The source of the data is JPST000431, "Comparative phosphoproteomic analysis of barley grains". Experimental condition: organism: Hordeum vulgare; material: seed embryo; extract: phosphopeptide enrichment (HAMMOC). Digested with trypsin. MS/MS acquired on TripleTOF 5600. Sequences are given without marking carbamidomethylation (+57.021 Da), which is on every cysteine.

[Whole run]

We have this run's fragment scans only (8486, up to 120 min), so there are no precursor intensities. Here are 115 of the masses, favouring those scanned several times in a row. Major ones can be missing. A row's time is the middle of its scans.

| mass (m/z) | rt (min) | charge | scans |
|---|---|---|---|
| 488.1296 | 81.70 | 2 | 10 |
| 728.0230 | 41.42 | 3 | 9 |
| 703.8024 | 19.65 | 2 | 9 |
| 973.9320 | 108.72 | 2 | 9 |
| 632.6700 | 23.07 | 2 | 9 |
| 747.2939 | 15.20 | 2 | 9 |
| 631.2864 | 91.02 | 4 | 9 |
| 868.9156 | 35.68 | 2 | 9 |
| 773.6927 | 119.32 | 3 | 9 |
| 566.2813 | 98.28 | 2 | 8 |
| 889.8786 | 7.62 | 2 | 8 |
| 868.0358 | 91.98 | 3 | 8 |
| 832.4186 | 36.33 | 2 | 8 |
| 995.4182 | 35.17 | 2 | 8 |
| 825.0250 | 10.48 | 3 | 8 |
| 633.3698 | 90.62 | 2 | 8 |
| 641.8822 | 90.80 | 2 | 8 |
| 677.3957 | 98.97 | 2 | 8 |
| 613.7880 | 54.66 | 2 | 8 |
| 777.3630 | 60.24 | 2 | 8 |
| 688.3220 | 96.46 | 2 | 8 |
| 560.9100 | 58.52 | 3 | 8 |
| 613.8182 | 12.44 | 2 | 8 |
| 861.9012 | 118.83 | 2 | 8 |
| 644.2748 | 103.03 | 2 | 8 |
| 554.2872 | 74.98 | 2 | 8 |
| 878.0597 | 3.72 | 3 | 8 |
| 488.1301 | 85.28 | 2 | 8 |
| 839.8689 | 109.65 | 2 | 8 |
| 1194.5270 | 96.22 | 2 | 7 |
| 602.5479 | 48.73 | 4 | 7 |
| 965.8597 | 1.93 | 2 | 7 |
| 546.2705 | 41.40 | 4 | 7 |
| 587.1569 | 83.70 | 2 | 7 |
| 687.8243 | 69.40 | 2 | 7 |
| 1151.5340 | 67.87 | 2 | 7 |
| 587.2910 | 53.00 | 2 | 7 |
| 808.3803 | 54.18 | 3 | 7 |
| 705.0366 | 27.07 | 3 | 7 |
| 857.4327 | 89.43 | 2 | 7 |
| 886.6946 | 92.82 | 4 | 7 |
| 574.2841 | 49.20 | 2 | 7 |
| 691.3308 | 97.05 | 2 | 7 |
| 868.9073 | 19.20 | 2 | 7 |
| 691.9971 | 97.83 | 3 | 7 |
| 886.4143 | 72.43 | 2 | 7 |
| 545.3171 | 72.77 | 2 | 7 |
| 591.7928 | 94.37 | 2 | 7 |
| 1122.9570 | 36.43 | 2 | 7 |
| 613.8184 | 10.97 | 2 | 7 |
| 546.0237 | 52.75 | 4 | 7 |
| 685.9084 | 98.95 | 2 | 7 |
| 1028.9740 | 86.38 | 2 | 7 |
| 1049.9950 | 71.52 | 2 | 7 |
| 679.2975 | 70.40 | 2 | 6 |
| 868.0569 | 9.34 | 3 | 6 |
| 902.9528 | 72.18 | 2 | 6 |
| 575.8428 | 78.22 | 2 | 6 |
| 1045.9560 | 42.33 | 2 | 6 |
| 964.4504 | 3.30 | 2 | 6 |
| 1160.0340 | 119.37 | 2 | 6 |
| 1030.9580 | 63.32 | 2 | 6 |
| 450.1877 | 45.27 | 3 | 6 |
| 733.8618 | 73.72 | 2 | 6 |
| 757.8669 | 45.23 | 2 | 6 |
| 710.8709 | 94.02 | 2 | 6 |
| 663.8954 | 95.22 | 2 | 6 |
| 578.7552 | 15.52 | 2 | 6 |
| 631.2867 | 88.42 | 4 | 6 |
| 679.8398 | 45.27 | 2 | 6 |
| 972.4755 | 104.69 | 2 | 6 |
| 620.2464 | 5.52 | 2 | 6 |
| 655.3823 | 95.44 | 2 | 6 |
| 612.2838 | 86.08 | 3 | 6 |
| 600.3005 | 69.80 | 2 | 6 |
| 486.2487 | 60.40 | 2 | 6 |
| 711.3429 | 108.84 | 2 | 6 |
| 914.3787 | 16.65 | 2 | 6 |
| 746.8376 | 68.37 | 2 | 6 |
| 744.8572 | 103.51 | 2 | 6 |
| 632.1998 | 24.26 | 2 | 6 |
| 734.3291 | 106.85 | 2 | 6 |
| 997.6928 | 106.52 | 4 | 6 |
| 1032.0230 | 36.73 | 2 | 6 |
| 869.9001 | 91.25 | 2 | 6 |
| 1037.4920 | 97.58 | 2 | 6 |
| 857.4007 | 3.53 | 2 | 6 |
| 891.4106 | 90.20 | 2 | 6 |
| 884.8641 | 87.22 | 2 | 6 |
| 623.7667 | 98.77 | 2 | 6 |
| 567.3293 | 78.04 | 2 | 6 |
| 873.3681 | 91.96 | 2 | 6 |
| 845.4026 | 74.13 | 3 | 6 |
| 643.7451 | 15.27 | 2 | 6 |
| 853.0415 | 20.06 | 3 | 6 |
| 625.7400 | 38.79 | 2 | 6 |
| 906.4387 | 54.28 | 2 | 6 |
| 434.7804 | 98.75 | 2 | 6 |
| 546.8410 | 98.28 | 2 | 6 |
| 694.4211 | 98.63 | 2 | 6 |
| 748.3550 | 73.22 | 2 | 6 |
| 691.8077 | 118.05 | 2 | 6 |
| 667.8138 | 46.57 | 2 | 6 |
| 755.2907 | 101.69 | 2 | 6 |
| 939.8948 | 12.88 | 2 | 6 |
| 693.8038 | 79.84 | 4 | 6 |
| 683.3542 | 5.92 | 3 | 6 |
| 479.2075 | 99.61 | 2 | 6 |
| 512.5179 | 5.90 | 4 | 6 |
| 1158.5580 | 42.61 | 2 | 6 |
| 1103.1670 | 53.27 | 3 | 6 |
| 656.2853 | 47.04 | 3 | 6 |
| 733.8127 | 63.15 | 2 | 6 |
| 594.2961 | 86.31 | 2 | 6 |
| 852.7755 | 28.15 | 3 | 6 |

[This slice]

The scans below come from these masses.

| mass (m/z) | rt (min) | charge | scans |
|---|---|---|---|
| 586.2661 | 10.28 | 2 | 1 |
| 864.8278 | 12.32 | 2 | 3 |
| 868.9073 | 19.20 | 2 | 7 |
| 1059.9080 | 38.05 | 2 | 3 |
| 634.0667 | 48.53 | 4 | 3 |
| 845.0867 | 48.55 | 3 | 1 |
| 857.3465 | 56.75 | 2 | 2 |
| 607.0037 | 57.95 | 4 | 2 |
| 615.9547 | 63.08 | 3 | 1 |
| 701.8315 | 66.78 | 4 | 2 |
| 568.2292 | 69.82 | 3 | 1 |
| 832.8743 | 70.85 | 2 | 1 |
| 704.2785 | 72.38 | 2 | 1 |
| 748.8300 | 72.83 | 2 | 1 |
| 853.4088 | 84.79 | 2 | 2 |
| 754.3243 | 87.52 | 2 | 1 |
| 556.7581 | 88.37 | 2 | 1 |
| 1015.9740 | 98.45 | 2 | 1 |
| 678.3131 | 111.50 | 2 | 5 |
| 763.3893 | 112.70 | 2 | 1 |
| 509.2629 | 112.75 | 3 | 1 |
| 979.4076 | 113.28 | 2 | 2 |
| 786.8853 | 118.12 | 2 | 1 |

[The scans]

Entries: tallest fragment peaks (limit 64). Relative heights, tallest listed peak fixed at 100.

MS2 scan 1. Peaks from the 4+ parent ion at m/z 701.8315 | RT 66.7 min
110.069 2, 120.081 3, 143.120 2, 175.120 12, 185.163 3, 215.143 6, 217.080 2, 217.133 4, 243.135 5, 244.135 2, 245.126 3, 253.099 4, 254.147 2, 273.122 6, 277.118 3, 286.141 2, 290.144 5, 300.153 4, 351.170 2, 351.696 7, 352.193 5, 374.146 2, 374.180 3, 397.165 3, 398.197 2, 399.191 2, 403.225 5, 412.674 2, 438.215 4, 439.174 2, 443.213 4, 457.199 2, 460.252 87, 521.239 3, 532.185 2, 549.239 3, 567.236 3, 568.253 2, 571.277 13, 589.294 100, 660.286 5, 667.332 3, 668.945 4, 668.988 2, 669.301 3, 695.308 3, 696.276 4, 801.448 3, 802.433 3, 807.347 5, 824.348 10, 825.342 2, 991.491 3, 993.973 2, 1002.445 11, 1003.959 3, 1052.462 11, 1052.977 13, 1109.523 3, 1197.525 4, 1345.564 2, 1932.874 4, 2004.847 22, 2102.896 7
Annotated peaks: 589.294 -> y5+ | 460.252 -> y4+ | 571.277 -> y5-H2O+ | 175.120 -> y1+ | 1002.445 -> b17++ | 824.348 -> b7+ | 351.696 -> y6++ | 2102.896 -> b18+ | 273.122 -> y2-NH3+ | 290.144 -> y2+ | 243.135 -> int(IE) | 403.225 -> y3+ | 300.153 -> int(IEG) | 438.215 -> b4+ | 1197.525 -> b10+ | 549.239 -> b5-H2O+ | 801.448 -> y7+ | 521.239 -> int(PFEF) | 277.118 -> int(FE) | 120.081 -> imm F | 695.308 -> b6+ | 412.674 -> b7++ | 110.069 -> imm H | 286.141 -> y5-H2O++ | 217.080 -> int(TD)
First choice: KGHDEQEPFEFKTDEDAVIEGLDR
Confidence: 90%

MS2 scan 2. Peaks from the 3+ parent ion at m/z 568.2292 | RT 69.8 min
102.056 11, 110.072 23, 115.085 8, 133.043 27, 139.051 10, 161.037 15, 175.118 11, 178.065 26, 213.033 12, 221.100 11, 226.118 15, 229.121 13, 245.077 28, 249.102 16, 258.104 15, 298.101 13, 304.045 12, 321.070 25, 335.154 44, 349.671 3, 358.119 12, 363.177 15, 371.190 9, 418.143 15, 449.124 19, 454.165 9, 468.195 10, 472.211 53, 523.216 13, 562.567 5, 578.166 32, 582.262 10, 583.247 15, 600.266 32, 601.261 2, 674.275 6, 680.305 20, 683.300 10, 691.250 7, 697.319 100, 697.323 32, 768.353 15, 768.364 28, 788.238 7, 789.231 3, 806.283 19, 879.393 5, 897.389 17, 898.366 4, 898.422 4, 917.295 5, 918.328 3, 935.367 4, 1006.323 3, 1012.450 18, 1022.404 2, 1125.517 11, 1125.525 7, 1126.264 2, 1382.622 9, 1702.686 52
Annotated peaks: 697.319 -> y5+ | 472.211 -> y3+ | 335.154 -> y2+ | 600.266 -> y4+ | 578.166 -> b4+ | 245.077 -> int(DE) | 133.043 -> a1+ | 321.070 -> b2+ | 110.072 -> imm H | 680.305 -> y5-NH3+ | 449.124 -> b3+ | 806.283 -> b6+ | 897.389 -> y7+ | 363.177 -> int(PQH) | 768.353 -> y6+ | 583.247 -> y4-NH3+ | 226.118 -> int(PQ) | 1125.517 -> y9+ | 175.118 -> y1+ | 102.056 -> imm E | 683.300 -> y11-NH3++ | 1382.622 -> y11+ | 371.190 -> int(QEL) | 691.250 -> b5+ | 917.295 -> b7-H2O+ | 879.393 -> y7-H2O+
First choice: CCQELDEAPQHCR
Confidence: 99%

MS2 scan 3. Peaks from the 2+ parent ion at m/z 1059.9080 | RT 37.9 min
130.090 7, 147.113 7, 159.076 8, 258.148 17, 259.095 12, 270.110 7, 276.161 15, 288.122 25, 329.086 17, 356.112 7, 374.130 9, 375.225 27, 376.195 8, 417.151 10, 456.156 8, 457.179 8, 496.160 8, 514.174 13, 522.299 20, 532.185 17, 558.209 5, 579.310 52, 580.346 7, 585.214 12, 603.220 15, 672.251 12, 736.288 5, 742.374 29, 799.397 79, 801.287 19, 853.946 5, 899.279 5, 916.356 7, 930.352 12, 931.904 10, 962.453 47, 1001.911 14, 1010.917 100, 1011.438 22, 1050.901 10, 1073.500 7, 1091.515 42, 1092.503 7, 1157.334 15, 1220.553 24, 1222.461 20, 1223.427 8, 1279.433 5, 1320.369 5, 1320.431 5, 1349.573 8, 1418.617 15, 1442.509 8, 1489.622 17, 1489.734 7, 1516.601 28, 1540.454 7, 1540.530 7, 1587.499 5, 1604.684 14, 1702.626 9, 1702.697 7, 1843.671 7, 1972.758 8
Annotated peaks: 1010.917 -> p-H3PO4++ | 799.397 -> y7+ | 579.310 -> y5+ | 962.453 -> y8+ | 1091.515 -> y9+ | 742.374 -> y6+ | 1516.601 -> y12+ | 375.225 -> y3+ | 288.122 -> b3+ | 1220.553 -> y10+ | 522.299 -> y4+ | 1222.461 -> b11-H3PO4+ | 801.287 -> b8-H3PO4+ | 1489.622 -> y13-H3PO4+ | 258.148 -> y2-H2O+ | 532.185 -> b5+ | 276.161 -> y2+ | 1157.334 -> b10+ | 603.220 -> b6+ | 1418.617 -> y12-H3PO4+ | 1604.684 -> y14-H3PO4+ | 514.174 -> b5-H2O+ | 585.214 -> b6-H2O+ | 672.251 -> b7-H3PO4+ | 259.095 -> int(EE) | 1050.901 -> p-H2O++ | 1702.626 -> y14+ | 159.076 -> b2+ | 1349.573 -> y11+ | 1442.509 -> b13-H3PO4+ | 147.113 -> y1+ | 1540.530 -> b13+ | 270.110 -> b3-H2O+ | 916.356 -> y15++ | 1073.500 -> y9-H2O+ | 1843.671 -> b16+ | 899.279 -> b8+ | 1320.431 -> b11+
First choice: SAEEDAS(ph)EEEYGYGFVEK
Confidence: 99%

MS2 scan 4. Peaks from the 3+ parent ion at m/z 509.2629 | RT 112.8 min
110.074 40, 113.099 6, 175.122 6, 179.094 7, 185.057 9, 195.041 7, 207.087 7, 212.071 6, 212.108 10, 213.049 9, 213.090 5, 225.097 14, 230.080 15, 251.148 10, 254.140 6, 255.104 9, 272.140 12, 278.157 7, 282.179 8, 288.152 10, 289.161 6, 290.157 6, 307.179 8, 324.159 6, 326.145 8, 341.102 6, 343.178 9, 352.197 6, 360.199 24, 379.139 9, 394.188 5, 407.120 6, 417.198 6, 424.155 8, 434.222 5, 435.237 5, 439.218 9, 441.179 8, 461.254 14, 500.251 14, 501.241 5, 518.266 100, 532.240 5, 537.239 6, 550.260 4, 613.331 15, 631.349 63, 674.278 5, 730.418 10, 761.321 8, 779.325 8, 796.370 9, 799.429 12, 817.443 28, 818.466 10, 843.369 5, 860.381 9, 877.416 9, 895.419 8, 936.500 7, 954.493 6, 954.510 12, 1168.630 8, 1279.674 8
Annotated peaks: 518.266 -> y5+ | 631.349 -> y6+ | 817.443 -> y8+ | 360.199 -> y3+ | 230.080 -> b2+ | 613.331 -> y6-H2O+ | 500.251 -> y5-H2O+ | 461.254 -> y4+ | 225.097 -> int(HS) | 272.140 -> y2-NH3+ | 954.510 -> y9+ | 799.429 -> y8-H2O+ | 251.148 -> int(IH) | 730.418 -> y7+ | 439.218 -> b8-H2O++ | 213.049 -> b2-NH3+ | 343.178 -> y3-NH3+ | 796.370 -> b7+ | 877.416 -> b8-H2O+ | 779.325 -> b7-NH3+ | 1168.630 -> y11+ | 1279.674 -> y12-NH3+ | 441.179 -> b4-H2O+ | 895.419 -> b8+ | 307.179 -> y6-H2O++ | 936.500 -> y9-H2O+ | 207.087 -> int(HS-H2O) | 352.197 -> int(TIH) | 175.122 -> y1+ | 289.161 -> y2+ | 501.241 -> y5-NH3+
First choice: DNQTIHSVLGTANR
Confidence: 99%

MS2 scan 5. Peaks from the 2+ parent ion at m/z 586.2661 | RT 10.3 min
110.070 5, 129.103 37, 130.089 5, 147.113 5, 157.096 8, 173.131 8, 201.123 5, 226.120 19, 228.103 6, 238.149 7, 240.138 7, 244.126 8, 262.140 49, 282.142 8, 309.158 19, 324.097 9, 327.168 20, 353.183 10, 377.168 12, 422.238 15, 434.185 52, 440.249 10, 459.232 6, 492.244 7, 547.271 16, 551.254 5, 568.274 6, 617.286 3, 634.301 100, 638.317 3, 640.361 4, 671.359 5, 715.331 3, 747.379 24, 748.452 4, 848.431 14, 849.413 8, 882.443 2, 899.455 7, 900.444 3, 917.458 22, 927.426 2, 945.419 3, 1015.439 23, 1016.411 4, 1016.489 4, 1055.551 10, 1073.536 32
Annotated peaks: 634.301 -> y6+ | 434.185 -> y4+ | 262.140 -> y2+ | 129.103 -> a2+ | 747.379 -> y7+ | 1015.439 -> y9+ | 917.458 -> y9-H3PO4+ | 327.168 -> b4-H3PO4+ | 226.120 -> b3-H3PO4+ | 547.271 -> y5+ | 848.431 -> y8+ | 377.168 -> y3+ | 440.249 -> b5-H3PO4+ | 324.097 -> b3+ | 157.096 -> b2+ | 244.126 -> y2-H2O+ | 459.232 -> y9-H3PO4++ | 130.089 -> y1-NH3+ | 147.113 -> y1+ | 201.123 -> int(IS) | 640.361 -> b7-H3PO4+ | 617.286 -> y6-NH3+ | 927.426 -> b10-H3PO4+
First choice: GVS(ph)TISLGDDK
Confidence: 99%

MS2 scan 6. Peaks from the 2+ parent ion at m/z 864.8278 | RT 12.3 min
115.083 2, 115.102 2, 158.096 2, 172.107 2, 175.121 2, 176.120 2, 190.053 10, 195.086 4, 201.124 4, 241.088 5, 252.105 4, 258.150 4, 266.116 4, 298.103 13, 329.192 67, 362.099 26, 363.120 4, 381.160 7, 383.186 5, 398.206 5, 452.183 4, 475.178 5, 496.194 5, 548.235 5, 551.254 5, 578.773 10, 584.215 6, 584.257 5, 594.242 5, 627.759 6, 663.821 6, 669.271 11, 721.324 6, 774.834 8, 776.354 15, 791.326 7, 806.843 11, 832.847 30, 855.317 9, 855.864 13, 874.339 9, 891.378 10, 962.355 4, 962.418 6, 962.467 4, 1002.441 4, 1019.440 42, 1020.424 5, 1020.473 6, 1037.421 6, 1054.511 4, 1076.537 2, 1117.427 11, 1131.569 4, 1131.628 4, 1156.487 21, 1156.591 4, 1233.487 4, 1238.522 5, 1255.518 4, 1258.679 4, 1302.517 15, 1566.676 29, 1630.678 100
Annotated peaks: 329.192 -> y3+ | 1019.440 -> y10-H3PO4+ | 362.099 -> b3+ | 1156.487 -> y11-H3PO4+ | 776.354 -> y7-H3PO4+ | 298.103 -> b3-CH4SO+ | 669.271 -> b6+ | 1117.427 -> y10+ | 891.378 -> y8-H3PO4+ | 190.053 -> b1+ | 874.339 -> y7+ | 855.317 -> b8+ | 721.324 -> y14-H3PO4++ | 962.418 -> y9-H3PO4+ | 475.178 -> b4+ | 496.194 -> y4+ | 594.242 -> b5-H2O+ | 1233.487 -> b11+ | 175.121 -> y1+
First choice: (ac)-M(ox)DGLHGADACFS(ph)PGR
Confidence: 99%

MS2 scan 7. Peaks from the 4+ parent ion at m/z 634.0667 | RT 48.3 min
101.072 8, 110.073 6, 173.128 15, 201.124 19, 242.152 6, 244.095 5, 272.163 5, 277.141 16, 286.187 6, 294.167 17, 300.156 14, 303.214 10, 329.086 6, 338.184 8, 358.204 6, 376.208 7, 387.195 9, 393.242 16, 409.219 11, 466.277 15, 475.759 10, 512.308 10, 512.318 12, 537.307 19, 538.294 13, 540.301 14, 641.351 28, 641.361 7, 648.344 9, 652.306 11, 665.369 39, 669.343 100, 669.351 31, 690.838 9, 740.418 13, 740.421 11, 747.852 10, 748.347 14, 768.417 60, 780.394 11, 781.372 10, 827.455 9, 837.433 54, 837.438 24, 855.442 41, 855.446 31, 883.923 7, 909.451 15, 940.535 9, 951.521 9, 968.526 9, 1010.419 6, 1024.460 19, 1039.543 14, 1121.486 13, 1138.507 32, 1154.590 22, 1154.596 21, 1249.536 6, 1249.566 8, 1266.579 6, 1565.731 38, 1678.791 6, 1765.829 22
Annotated peaks: 669.343 -> b5+ | 768.417 -> b6+ | 665.369 -> y5+ | 1565.731 -> y13+ | 1138.507 -> y9+ | 855.446 -> b7+ | 641.351 -> a5+ | 837.438 -> b7-H2O+ | 1765.829 -> y15+ | 1154.596 -> b10+ | 1024.460 -> y8+ | 537.307 -> y4+ | 201.124 -> int(SL) | 294.167 -> b2+ | 277.141 -> b2-NH3+ | 393.242 -> b3+ | 173.128 -> int(SL-CO) | 466.277 -> y3+ | 909.451 -> y7+ | 300.156 -> int(LAD) | 540.301 -> b4+ | 1121.486 -> y9-NH3+ | 740.418 -> a6+ | 780.394 -> y6+ | 747.852 -> y12++ | 512.308 -> a4+ | 475.759 -> b8-H2O++ | 303.214 -> y2+ | 940.535 -> a8+ | 648.344 -> y5-NH3+ | 951.521 -> b8-NH3+ | 968.526 -> b8+ | 827.455 -> a7+ | 101.072 -> imm Q | 376.208 -> b3-NH3+ | 1678.791 -> y14+ | 1266.579 -> y10+ | 286.187 -> y2-NH3+ | 1249.536 -> y10-NH3+ | 110.073 -> imm H | 242.152 -> int(LQ) | 272.163 -> int(SLA)
First choice: HRVFEVSLADLQNDEDQAYRK
Confidence: 99%

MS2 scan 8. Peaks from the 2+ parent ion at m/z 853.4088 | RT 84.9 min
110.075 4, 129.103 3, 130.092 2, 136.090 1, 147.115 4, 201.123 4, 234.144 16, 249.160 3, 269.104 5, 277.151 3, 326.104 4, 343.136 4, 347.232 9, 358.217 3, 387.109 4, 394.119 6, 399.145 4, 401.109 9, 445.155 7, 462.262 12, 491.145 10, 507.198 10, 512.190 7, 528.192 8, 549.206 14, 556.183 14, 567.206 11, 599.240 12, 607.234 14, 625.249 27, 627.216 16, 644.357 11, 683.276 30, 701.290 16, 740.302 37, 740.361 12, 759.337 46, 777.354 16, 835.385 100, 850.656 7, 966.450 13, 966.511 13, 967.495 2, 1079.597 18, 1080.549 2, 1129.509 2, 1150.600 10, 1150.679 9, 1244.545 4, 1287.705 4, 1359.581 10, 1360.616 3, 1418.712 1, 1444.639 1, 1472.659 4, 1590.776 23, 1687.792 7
Annotated peaks: 835.385 -> b8-H2O+ | 740.302 -> b7+ | 1590.776 -> y14+ | 1079.597 -> y9+ | 234.144 -> y2+ | 627.216 -> b6+ | 556.183 -> b5+ | 966.511 -> y8+ | 740.361 -> y6+ | 462.262 -> y4+ | 644.357 -> y11++ | 1359.581 -> b12+ | 347.232 -> y3+ | 401.109 -> b4-H2O+ | 269.104 -> int(MH) | 147.115 -> y1+ | 1244.545 -> b11+ | 1472.659 -> b13+ | 201.123 -> int(LS) | 1287.705 -> y11+ | 129.103 -> y1-H2O+ | 1418.712 -> y12+
First choice: DN(deam)GMHALIIYDDLSK
Confidence: 95%

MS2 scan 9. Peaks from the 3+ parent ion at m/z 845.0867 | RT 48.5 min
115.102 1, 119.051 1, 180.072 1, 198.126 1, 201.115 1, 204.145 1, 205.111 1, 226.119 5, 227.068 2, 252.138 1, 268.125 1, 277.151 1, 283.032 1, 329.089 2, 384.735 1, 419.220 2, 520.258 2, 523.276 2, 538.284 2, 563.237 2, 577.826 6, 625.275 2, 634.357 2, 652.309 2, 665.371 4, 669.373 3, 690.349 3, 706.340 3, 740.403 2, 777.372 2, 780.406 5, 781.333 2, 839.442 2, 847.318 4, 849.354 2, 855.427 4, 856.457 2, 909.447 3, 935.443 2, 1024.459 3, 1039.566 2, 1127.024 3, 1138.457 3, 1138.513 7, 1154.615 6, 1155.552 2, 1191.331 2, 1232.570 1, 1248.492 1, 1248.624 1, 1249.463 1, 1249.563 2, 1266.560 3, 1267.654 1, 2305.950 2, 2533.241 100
The same neutral mass as scan 7, at another charge and at about the same time. Shared peaks include that scan's b10+, y5+, y6+, y7+, y8+, y9+ and y10+.
Annotated peaks: 2533.241 -> p+ | 1138.513 -> y9+ | 1154.615 -> b10+ | 780.406 -> y6+ | 665.371 -> y5+ | 909.447 -> y7+ | 1024.459 -> y8+ | 1266.560 -> y10+ | 1039.566 -> b9+ | 419.220 -> b7-H2O++ | 523.276 -> b4-NH3+ | 625.275 -> y10-NH3++ | 652.309 -> b5-NH3+ | 1249.563 -> y10-NH3+
First choice: HRVFEVSLADLQNDEDQAYRK
Confidence: 90%

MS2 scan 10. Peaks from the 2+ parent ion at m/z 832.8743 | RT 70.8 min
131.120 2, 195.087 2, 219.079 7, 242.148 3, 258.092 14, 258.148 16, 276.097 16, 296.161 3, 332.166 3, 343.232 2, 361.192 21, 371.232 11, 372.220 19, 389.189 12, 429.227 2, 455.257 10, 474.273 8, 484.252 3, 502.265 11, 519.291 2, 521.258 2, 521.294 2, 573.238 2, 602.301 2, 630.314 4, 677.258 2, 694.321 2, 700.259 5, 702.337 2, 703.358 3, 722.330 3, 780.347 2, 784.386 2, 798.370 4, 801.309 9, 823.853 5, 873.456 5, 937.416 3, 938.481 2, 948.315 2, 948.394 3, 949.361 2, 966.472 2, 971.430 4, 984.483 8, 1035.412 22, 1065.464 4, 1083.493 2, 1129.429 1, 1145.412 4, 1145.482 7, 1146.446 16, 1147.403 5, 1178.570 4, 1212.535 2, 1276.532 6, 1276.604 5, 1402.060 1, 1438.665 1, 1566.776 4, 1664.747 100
Annotated peaks: 1035.412 -> y8+ | 372.220 -> y3+ | 1146.446 -> y9-NH3+ | 258.148 -> y2-NH3+ | 276.097 -> b3+ | 258.092 -> b3-H2O+ | 389.189 -> b4+ | 502.265 -> b5+ | 455.257 -> y4-H3PO4+ | 801.309 -> y6+ | 474.273 -> a5+ | 219.079 -> b2+ | 1145.482 -> y9-H2O+ | 1276.532 -> y10+ | 700.259 -> y5+ | 823.853 -> p-H2O++ | 1178.570 -> y10-H3PO4+ | 630.314 -> b6+ | 484.252 -> b5-H2O+ | 242.148 -> int(LQ) | 703.358 -> y6-H3PO4+ | 948.394 -> y7+ | 602.301 -> y5-H3PO4+ | 573.238 -> y9-H2O++
First choice: MSGLLQSFTM(ox)T(ph)PQK
Confidence: 98%

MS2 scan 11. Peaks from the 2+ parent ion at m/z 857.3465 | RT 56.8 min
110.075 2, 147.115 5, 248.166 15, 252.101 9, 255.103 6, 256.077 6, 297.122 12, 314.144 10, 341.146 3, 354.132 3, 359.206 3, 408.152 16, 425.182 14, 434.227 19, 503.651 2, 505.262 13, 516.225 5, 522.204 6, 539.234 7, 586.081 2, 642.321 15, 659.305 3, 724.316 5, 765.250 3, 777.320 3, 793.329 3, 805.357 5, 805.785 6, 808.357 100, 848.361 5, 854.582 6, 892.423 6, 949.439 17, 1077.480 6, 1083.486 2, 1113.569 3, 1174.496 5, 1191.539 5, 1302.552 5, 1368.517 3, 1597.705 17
Annotated peaks: 808.357 -> p-H3PO4++ | 434.227 -> y4+ | 949.439 -> y9+ | 642.321 -> y6+ | 425.182 -> b4-H3PO4+ | 505.262 -> y5+ | 297.122 -> b3-H3PO4+ | 1077.480 -> y10+ | 892.423 -> y8+ | 147.115 -> y1+ | 1174.496 -> y11-NH3+ | 1191.539 -> y11+ | 1302.552 -> y12-NH3+ | 765.250 -> b6+
First choice: (ac)-AS(ph)NQNQGSYHAGETK
Confidence: 99%

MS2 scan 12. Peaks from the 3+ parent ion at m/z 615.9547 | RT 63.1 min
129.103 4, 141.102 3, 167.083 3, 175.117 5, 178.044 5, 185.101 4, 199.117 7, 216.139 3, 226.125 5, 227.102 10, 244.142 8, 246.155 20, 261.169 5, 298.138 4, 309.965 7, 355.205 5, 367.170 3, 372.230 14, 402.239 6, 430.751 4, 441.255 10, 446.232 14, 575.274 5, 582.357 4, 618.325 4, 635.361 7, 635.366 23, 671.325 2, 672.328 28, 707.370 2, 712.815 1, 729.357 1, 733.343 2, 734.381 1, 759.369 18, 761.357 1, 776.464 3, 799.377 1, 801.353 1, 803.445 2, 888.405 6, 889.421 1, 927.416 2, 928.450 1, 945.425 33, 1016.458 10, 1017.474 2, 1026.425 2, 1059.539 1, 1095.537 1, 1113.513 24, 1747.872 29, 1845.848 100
Annotated peaks: 1845.848 -> p+ | 945.425 -> y9+ | 672.328 -> y6+ | 1113.513 -> y11+ | 246.155 -> y2+ | 759.369 -> y7+ | 372.230 -> b3+ | 446.232 -> y4+ | 1016.458 -> y10+ | 227.102 -> int(PE) | 244.142 -> b2+ | 635.361 -> b6-H3PO4+ | 888.405 -> y8+ | 575.274 -> y5+ | 175.117 -> y1+ | 355.205 -> b3-NH3+ | 298.138 -> int(PEA) | 367.170 -> b6++ | 733.343 -> b6+ | 803.445 -> b8-H3PO4+ | 927.416 -> y9-H2O+
First choice: RSKPPS(ph)PAGESPEAEAR
Confidence: 98%

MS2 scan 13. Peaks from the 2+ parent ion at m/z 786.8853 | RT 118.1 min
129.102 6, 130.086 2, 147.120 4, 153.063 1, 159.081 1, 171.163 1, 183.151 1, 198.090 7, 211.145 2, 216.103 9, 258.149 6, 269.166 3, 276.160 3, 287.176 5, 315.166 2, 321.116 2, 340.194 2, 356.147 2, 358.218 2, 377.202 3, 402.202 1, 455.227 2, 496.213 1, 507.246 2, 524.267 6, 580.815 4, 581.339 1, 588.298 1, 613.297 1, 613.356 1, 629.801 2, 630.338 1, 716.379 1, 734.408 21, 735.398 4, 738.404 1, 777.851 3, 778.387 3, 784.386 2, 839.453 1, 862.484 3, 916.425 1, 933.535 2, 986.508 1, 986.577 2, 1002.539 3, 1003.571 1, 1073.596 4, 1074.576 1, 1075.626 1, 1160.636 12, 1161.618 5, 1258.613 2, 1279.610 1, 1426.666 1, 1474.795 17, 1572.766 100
Annotated peaks: 1572.766 -> p+ | 734.408 -> y6+ | 1160.636 -> y11-H3PO4+ | 198.090 -> b3-H2O+ | 524.267 -> y4+ | 129.102 -> y1-H2O+ | 258.149 -> y2-H2O+ | 1073.596 -> y10-H3PO4+ | 580.815 -> y11-H3PO4++ | 778.387 -> p-NH3++ | 377.202 -> y3+ | 276.160 -> y2+ | 130.086 -> y1-NH3+ | 315.166 -> b4+ | 455.227 -> b6-H2O+ | 507.246 -> y4-NH3+ | 629.801 -> y11++ | 1258.613 -> y11+ | 933.535 -> y8+ | 402.202 -> b5+ | 613.297 -> b8-H3PO4+ | 1279.610 -> b13-H2O+ | 1426.666 -> b14+
First choice: GSAVSAS(ph)AKPLFTEK
Confidence: 75%
Other candidates: GSAVS(ph)ASAKPLFTEK [25%]
The peaks do not settle the modification site.

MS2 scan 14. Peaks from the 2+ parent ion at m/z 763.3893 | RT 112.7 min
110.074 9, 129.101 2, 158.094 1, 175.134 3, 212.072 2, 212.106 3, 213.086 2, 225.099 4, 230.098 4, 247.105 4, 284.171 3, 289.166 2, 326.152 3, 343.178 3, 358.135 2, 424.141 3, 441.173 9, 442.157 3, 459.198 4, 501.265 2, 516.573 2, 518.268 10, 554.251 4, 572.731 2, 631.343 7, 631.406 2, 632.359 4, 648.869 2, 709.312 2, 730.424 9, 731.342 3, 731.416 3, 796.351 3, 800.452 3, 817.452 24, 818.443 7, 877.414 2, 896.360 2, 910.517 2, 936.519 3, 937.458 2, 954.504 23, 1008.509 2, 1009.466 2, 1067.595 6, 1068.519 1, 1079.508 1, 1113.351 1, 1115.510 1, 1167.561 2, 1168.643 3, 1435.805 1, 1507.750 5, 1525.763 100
Same neutral mass as scan 4, in a different charge state and at about the same time. The peaks in common include that scan's b7+, y5+, y7+, y8+, y9+ and y11+.
Annotated peaks: 1525.763 -> p+ | 817.452 -> y8+ | 954.504 -> y9+ | 518.268 -> y5+ | 730.424 -> y7+ | 441.173 -> b4-H2O+ | 1067.595 -> y10+ | 554.251 -> b5-H2O+ | 1168.643 -> y11+ | 442.157 -> b4-NH3+ | 796.351 -> b7+ | 358.135 -> b3+ | 877.414 -> b8-H2O+ | 1008.509 -> b9+ | 158.094 -> y1-NH3+
First choice: DNQTIHSVLGTANR
Confidence: 99%

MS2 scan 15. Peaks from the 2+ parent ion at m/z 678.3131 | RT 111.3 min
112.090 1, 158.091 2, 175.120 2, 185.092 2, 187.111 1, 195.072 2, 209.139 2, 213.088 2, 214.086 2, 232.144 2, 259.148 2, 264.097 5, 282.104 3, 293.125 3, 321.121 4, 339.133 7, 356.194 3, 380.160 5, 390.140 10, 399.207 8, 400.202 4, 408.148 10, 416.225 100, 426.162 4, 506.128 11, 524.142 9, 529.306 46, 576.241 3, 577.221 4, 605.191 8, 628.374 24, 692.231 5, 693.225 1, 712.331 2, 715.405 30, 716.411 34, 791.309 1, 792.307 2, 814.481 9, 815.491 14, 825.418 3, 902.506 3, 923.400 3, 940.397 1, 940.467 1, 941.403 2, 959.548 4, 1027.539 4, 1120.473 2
Annotated peaks: 416.225 -> y4+ | 529.306 -> y5+ | 715.405 -> y7+ | 628.374 -> y6+ | 524.142 -> b5-H2O+ | 814.481 -> y8+ | 1027.539 -> y11-H3PO4+ | 175.120 -> y1+ | 185.092 -> int(PS) | 232.144 -> y2+ | 213.088 -> b2-H2O+ | 158.091 -> y1-NH3+ | 940.397 -> b9+
First choice: ETS(ph)GSVSVLPSGR
Confidence: 50%
Other candidates: ETSGS(ph)VSVLPSGR [35%]; ET(ph)SGSVSVLPSGR [15%]
The peaks do not settle the modification site.

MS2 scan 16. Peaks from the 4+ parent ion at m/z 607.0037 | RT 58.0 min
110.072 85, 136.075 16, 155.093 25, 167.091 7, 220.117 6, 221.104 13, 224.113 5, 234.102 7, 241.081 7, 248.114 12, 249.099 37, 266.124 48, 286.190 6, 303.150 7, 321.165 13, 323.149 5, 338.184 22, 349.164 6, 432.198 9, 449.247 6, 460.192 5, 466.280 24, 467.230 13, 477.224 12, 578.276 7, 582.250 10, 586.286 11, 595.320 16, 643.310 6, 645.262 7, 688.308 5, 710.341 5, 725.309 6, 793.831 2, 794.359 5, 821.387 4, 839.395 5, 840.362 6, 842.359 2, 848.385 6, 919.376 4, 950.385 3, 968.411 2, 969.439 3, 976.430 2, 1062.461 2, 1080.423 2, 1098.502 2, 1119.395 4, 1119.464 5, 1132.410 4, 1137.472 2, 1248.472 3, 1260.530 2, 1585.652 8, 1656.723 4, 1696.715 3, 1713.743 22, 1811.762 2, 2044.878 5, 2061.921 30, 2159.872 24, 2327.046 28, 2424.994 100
Annotated peaks: 2424.994 -> p+ | 110.072 -> imm H | 266.124 -> b2+ | 249.099 -> b2-NH3+ | 2061.921 -> y19-H3PO4+ | 2159.872 -> y19+ | 466.280 -> y3+ | 1713.743 -> y15-H3PO4+ | 136.075 -> imm Y | 595.320 -> y4+ | 477.224 -> b5+ | 248.114 -> b2-H2O+ | 286.190 -> y2-NH3+ | 449.247 -> y3-NH3+ | 839.395 -> y6+ | 460.192 -> b5-NH3+ | 710.341 -> y5+ | 1656.723 -> y14-H3PO4+ | 821.387 -> y6-H2O+ | 1260.530 -> y9+ | 1080.423 -> y19++
First choice: HQPGGHGGS(ph)GGRYEEEDEYRK
Confidence: 90%

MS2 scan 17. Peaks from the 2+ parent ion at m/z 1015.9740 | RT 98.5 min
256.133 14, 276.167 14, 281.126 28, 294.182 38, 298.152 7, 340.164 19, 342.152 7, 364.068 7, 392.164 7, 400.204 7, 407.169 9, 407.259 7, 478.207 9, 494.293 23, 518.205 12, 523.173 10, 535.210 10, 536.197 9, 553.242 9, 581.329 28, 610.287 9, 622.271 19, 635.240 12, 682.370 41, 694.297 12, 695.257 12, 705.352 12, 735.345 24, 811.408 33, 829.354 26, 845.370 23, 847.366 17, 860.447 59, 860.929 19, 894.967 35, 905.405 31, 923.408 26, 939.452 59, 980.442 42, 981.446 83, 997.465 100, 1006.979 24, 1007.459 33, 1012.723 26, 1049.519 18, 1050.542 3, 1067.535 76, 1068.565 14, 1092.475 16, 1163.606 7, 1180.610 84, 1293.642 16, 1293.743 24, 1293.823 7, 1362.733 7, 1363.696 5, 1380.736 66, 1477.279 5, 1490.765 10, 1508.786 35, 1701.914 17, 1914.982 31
Annotated peaks: 1180.610 -> y10+ | 1067.535 -> y9+ | 1380.736 -> y12+ | 860.447 -> y15++ | 682.370 -> y6+ | 294.182 -> y2+ | 894.967 -> y16-H3PO4++ | 1508.786 -> y13+ | 1007.459 -> p-NH3++ | 811.408 -> y7+ | 581.329 -> y5+ | 1006.979 -> p-H2O++ | 494.293 -> y4+ | 1049.519 -> y9-H2O+ | 1701.914 -> y15-H2O+ | 1092.475 -> b10+ | 276.167 -> y2-H2O+ | 1490.765 -> y13-H2O+ | 553.242 -> b6-H3PO4+ | 407.259 -> y3+ | 1163.606 -> y10-NH3+ | 1362.733 -> y12-H2O+ | 1363.696 -> y12-NH3+
First choice: GSS(ph)PNQSLLQQETSSIFK
Confidence: 90%
Other candidates: GS(ph)SPNQSLLQQETSSIFK [5%]
The peaks do not settle the modification site.

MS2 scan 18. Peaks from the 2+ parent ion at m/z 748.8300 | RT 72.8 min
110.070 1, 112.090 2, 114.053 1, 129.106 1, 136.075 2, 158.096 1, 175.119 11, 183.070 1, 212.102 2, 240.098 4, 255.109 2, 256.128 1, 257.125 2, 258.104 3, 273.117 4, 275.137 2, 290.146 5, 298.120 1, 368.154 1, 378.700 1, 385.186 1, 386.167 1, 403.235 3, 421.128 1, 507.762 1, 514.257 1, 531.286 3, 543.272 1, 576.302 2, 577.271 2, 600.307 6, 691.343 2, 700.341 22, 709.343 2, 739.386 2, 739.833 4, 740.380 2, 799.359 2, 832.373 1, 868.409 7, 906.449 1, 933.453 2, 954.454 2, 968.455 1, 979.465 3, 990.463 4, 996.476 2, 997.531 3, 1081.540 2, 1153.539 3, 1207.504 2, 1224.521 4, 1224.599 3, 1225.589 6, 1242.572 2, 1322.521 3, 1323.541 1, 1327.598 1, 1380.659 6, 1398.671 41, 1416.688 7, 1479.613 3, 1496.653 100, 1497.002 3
Annotated peaks: 175.119 -> y1+ | 600.307 -> y5-H3PO4+ | 290.146 -> y2+ | 739.833 -> p-H2O++ | 240.098 -> b3-H2O+ | 273.117 -> y2-NH3+ | 1322.521 -> b11+ | 531.286 -> y4+ | 403.235 -> y3+ | 258.104 -> b3+ | 799.359 -> b7+ | 1207.504 -> b10+ | 114.053 -> b1+ | 158.096 -> y1-NH3+ | 514.257 -> y4-NH3+ | 368.154 -> b4-H2O+ | 378.700 -> y6-H3PO4++ | 386.167 -> b4+
First choice: (ac)-ASGQQERS(ph)QLDR
Confidence: 99%

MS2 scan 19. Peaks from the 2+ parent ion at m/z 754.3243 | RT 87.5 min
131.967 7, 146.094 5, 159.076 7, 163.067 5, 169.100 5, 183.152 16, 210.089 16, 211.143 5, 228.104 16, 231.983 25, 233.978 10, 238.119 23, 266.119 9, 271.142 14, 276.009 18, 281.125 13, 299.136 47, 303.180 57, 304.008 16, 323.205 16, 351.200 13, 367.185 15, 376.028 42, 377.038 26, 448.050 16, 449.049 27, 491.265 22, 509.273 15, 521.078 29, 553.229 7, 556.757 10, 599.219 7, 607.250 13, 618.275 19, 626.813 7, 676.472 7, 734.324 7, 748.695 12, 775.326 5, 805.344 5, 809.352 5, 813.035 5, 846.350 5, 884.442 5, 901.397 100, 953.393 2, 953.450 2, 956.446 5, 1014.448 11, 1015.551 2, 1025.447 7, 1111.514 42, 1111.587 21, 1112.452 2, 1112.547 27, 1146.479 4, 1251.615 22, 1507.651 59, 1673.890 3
Annotated peaks: 901.397 -> y8+ | 303.180 -> y2+ | 299.136 -> b4-H3PO4+ | 1251.615 -> y12-H3PO4+ | 618.275 -> y5+ | 509.273 -> b6-H3PO4+ | 607.250 -> b6+ | 159.076 -> b2+ | 775.326 -> b8+
First choice: ASS(ph)APIPADEADQR
Confidence: 90%

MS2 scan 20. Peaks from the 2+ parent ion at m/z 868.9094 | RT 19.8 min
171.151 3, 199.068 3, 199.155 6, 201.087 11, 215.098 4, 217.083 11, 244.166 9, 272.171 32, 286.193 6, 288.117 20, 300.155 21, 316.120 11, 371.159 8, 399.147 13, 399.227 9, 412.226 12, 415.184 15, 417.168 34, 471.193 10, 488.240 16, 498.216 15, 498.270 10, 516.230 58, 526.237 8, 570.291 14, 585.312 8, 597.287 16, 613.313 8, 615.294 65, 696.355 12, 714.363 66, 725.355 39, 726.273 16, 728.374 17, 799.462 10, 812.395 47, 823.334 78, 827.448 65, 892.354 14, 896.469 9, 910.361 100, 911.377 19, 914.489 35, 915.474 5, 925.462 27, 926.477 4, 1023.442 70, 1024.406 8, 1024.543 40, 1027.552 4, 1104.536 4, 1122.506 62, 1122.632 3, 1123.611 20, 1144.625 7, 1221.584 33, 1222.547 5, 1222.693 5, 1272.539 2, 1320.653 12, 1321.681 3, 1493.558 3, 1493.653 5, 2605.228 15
Annotated peaks: 910.361 -> y8+ | 823.334 -> y7+ | 1023.442 -> y9+ | 714.363 -> b7+ | 827.448 -> b8+ | 615.294 -> b6+ | 1122.506 -> y10+ | 516.230 -> b5+ | 812.395 -> y8-H3PO4+ | 1024.543 -> y10-H3PO4+ | 725.355 -> y13++ | 914.489 -> b9+ | 417.168 -> b4+ | 1221.584 -> y11+ | 272.171 -> y2+ | 925.462 -> y9-H3PO4+ | 300.155 -> int(AEV) | 288.117 -> b3+ | 1123.611 -> y11-H3PO4+ | 597.287 -> b6-H2O+ | 726.273 -> y6+ | 498.216 -> b5-H2O+ | 415.184 -> int(DAEV) | 892.354 -> y8-H2O+ | 399.147 -> b4-H2O+ | 412.226 -> y4-H3PO4+ | 696.355 -> b7-H2O+ | 1320.653 -> y12+ | 217.083 -> b2+ | 201.087 -> int(AE) | 896.469 -> b9-H2O+ | 1222.693 -> y12-H3PO4+ | 199.068 -> b2-H2O+
First choice: TDAEVVVISPSEAS(ph)PR
Confidence: 98%

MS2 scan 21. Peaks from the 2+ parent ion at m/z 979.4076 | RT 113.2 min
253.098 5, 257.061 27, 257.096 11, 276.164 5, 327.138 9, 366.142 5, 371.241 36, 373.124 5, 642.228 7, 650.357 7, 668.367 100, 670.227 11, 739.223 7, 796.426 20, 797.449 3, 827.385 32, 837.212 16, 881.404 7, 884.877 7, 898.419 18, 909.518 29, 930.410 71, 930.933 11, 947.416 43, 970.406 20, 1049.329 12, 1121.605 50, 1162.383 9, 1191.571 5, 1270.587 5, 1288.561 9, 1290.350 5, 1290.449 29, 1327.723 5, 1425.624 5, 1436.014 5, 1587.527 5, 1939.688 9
Annotated peaks: 668.367 -> y6+ | 930.410 -> p-H3PO4++ | 1121.605 -> y10+ | 947.416 -> p-CH4SO++ | 371.241 -> y3+ | 827.385 -> y16++ | 909.518 -> y8+ | 1290.449 -> b12+ | 970.406 -> p-H2O++ | 796.426 -> y7+ | 837.212 -> b8+ | 670.227 -> b7+ | 1162.383 -> b11+ | 642.228 -> a7+ | 650.357 -> y6-H2O+ | 884.877 -> y17++ | 1270.587 -> y11-H2O+
First choice: (ac)-M(ox)DGGGGHS(ph)PDLQPAEPVR
Confidence: 90%

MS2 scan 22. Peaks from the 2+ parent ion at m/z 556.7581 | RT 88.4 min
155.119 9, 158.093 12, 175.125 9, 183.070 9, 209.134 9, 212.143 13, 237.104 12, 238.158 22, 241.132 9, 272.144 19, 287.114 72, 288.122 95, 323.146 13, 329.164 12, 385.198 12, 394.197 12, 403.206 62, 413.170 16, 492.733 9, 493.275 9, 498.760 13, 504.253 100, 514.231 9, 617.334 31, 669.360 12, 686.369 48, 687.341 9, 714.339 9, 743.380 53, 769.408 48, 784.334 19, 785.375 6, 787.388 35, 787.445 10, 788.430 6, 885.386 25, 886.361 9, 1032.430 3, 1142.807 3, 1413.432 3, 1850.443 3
Annotated peaks: 504.253 -> y5+ | 403.206 -> y4+ | 686.369 -> y7-H3PO4+ | 617.334 -> y6+ | 885.386 -> y8+ | 784.334 -> y7+ | 385.198 -> y4-H2O+ | 158.093 -> y1-NH3+ | 669.360 -> b8-H3PO4+ | 492.733 -> y9++
First choice: GAVTS(ph)LTGGNR
Confidence: 98%

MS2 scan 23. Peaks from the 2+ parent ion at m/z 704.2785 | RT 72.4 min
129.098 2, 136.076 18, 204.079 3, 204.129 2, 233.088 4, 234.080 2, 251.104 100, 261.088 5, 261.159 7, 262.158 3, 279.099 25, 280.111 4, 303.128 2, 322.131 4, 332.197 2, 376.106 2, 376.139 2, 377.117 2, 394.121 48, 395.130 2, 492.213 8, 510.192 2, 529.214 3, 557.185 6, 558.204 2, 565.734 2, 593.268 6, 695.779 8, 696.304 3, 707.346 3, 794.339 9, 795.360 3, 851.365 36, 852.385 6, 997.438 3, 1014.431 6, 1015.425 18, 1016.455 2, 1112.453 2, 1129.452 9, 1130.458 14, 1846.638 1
Annotated peaks: 251.104 -> a2+ | 394.121 -> b3+ | 851.365 -> y9+ | 279.099 -> b2+ | 136.076 -> imm Y | 794.339 -> y8+ | 1129.452 -> y11+ | 261.159 -> y3+ | 593.268 -> y6+ | 1014.431 -> y10+ | 557.185 -> b4+ | 261.088 -> b2-H2O+ | 303.128 -> int(SNT) | 332.197 -> y4+ | 1112.453 -> y11-NH3+
First choice: DYDYGSNTCAGGK
Confidence: 99%

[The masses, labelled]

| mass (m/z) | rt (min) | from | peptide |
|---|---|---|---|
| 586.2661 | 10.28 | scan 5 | GVS(ph)TISLGDDK |
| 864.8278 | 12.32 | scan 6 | (ac)-M(ox)DGLHGADACFS(ph)PGR |
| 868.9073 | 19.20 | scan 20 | TDAEVVVISPSEAS(ph)PR |
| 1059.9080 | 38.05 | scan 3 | SAEEDAS(ph)EEEYGYGFVEK |
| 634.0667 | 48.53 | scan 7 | HRVFEVSLADLQNDEDQAYRK |
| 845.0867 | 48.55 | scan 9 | HRVFEVSLADLQNDEDQAYRK |
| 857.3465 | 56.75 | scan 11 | (ac)-AS(ph)NQNQGSYHAGETK |
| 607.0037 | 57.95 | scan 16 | HQPGGHGGS(ph)GGRYEEEDEYRK |
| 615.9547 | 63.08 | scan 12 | RSKPPS(ph)PAGESPEAEAR |
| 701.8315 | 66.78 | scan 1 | KGHDEQEPFEFKTDEDAVIEGLDR |
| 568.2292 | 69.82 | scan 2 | CCQELDEAPQHCR |
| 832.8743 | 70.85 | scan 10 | MSGLLQSFTM(ox)T(ph)PQK |
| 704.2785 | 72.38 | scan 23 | DYDYGSNTCAGGK |
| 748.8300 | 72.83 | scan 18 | (ac)-ASGQQERS(ph)QLDR |
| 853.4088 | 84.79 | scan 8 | DN(deam)GMHALIIYDDLSK |
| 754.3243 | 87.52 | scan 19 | ASS(ph)APIPADEADQR |
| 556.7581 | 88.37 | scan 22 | GAVTS(ph)LTGGNR |
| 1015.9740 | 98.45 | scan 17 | GSS(ph)PNQSLLQQETSSIFK (site uncertain) |
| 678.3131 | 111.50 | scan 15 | ETS(ph)GSVSVLPSGR (site uncertain) |
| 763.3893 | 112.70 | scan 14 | DNQTIHSVLGTANR |
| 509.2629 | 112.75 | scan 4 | DNQTIHSVLGTANR |
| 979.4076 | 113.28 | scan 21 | (ac)-M(ox)DGGGGHS(ph)PDLQPAEPVR |
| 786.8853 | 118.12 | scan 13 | GSAVSAS(ph)AKPLFTEK (site uncertain) |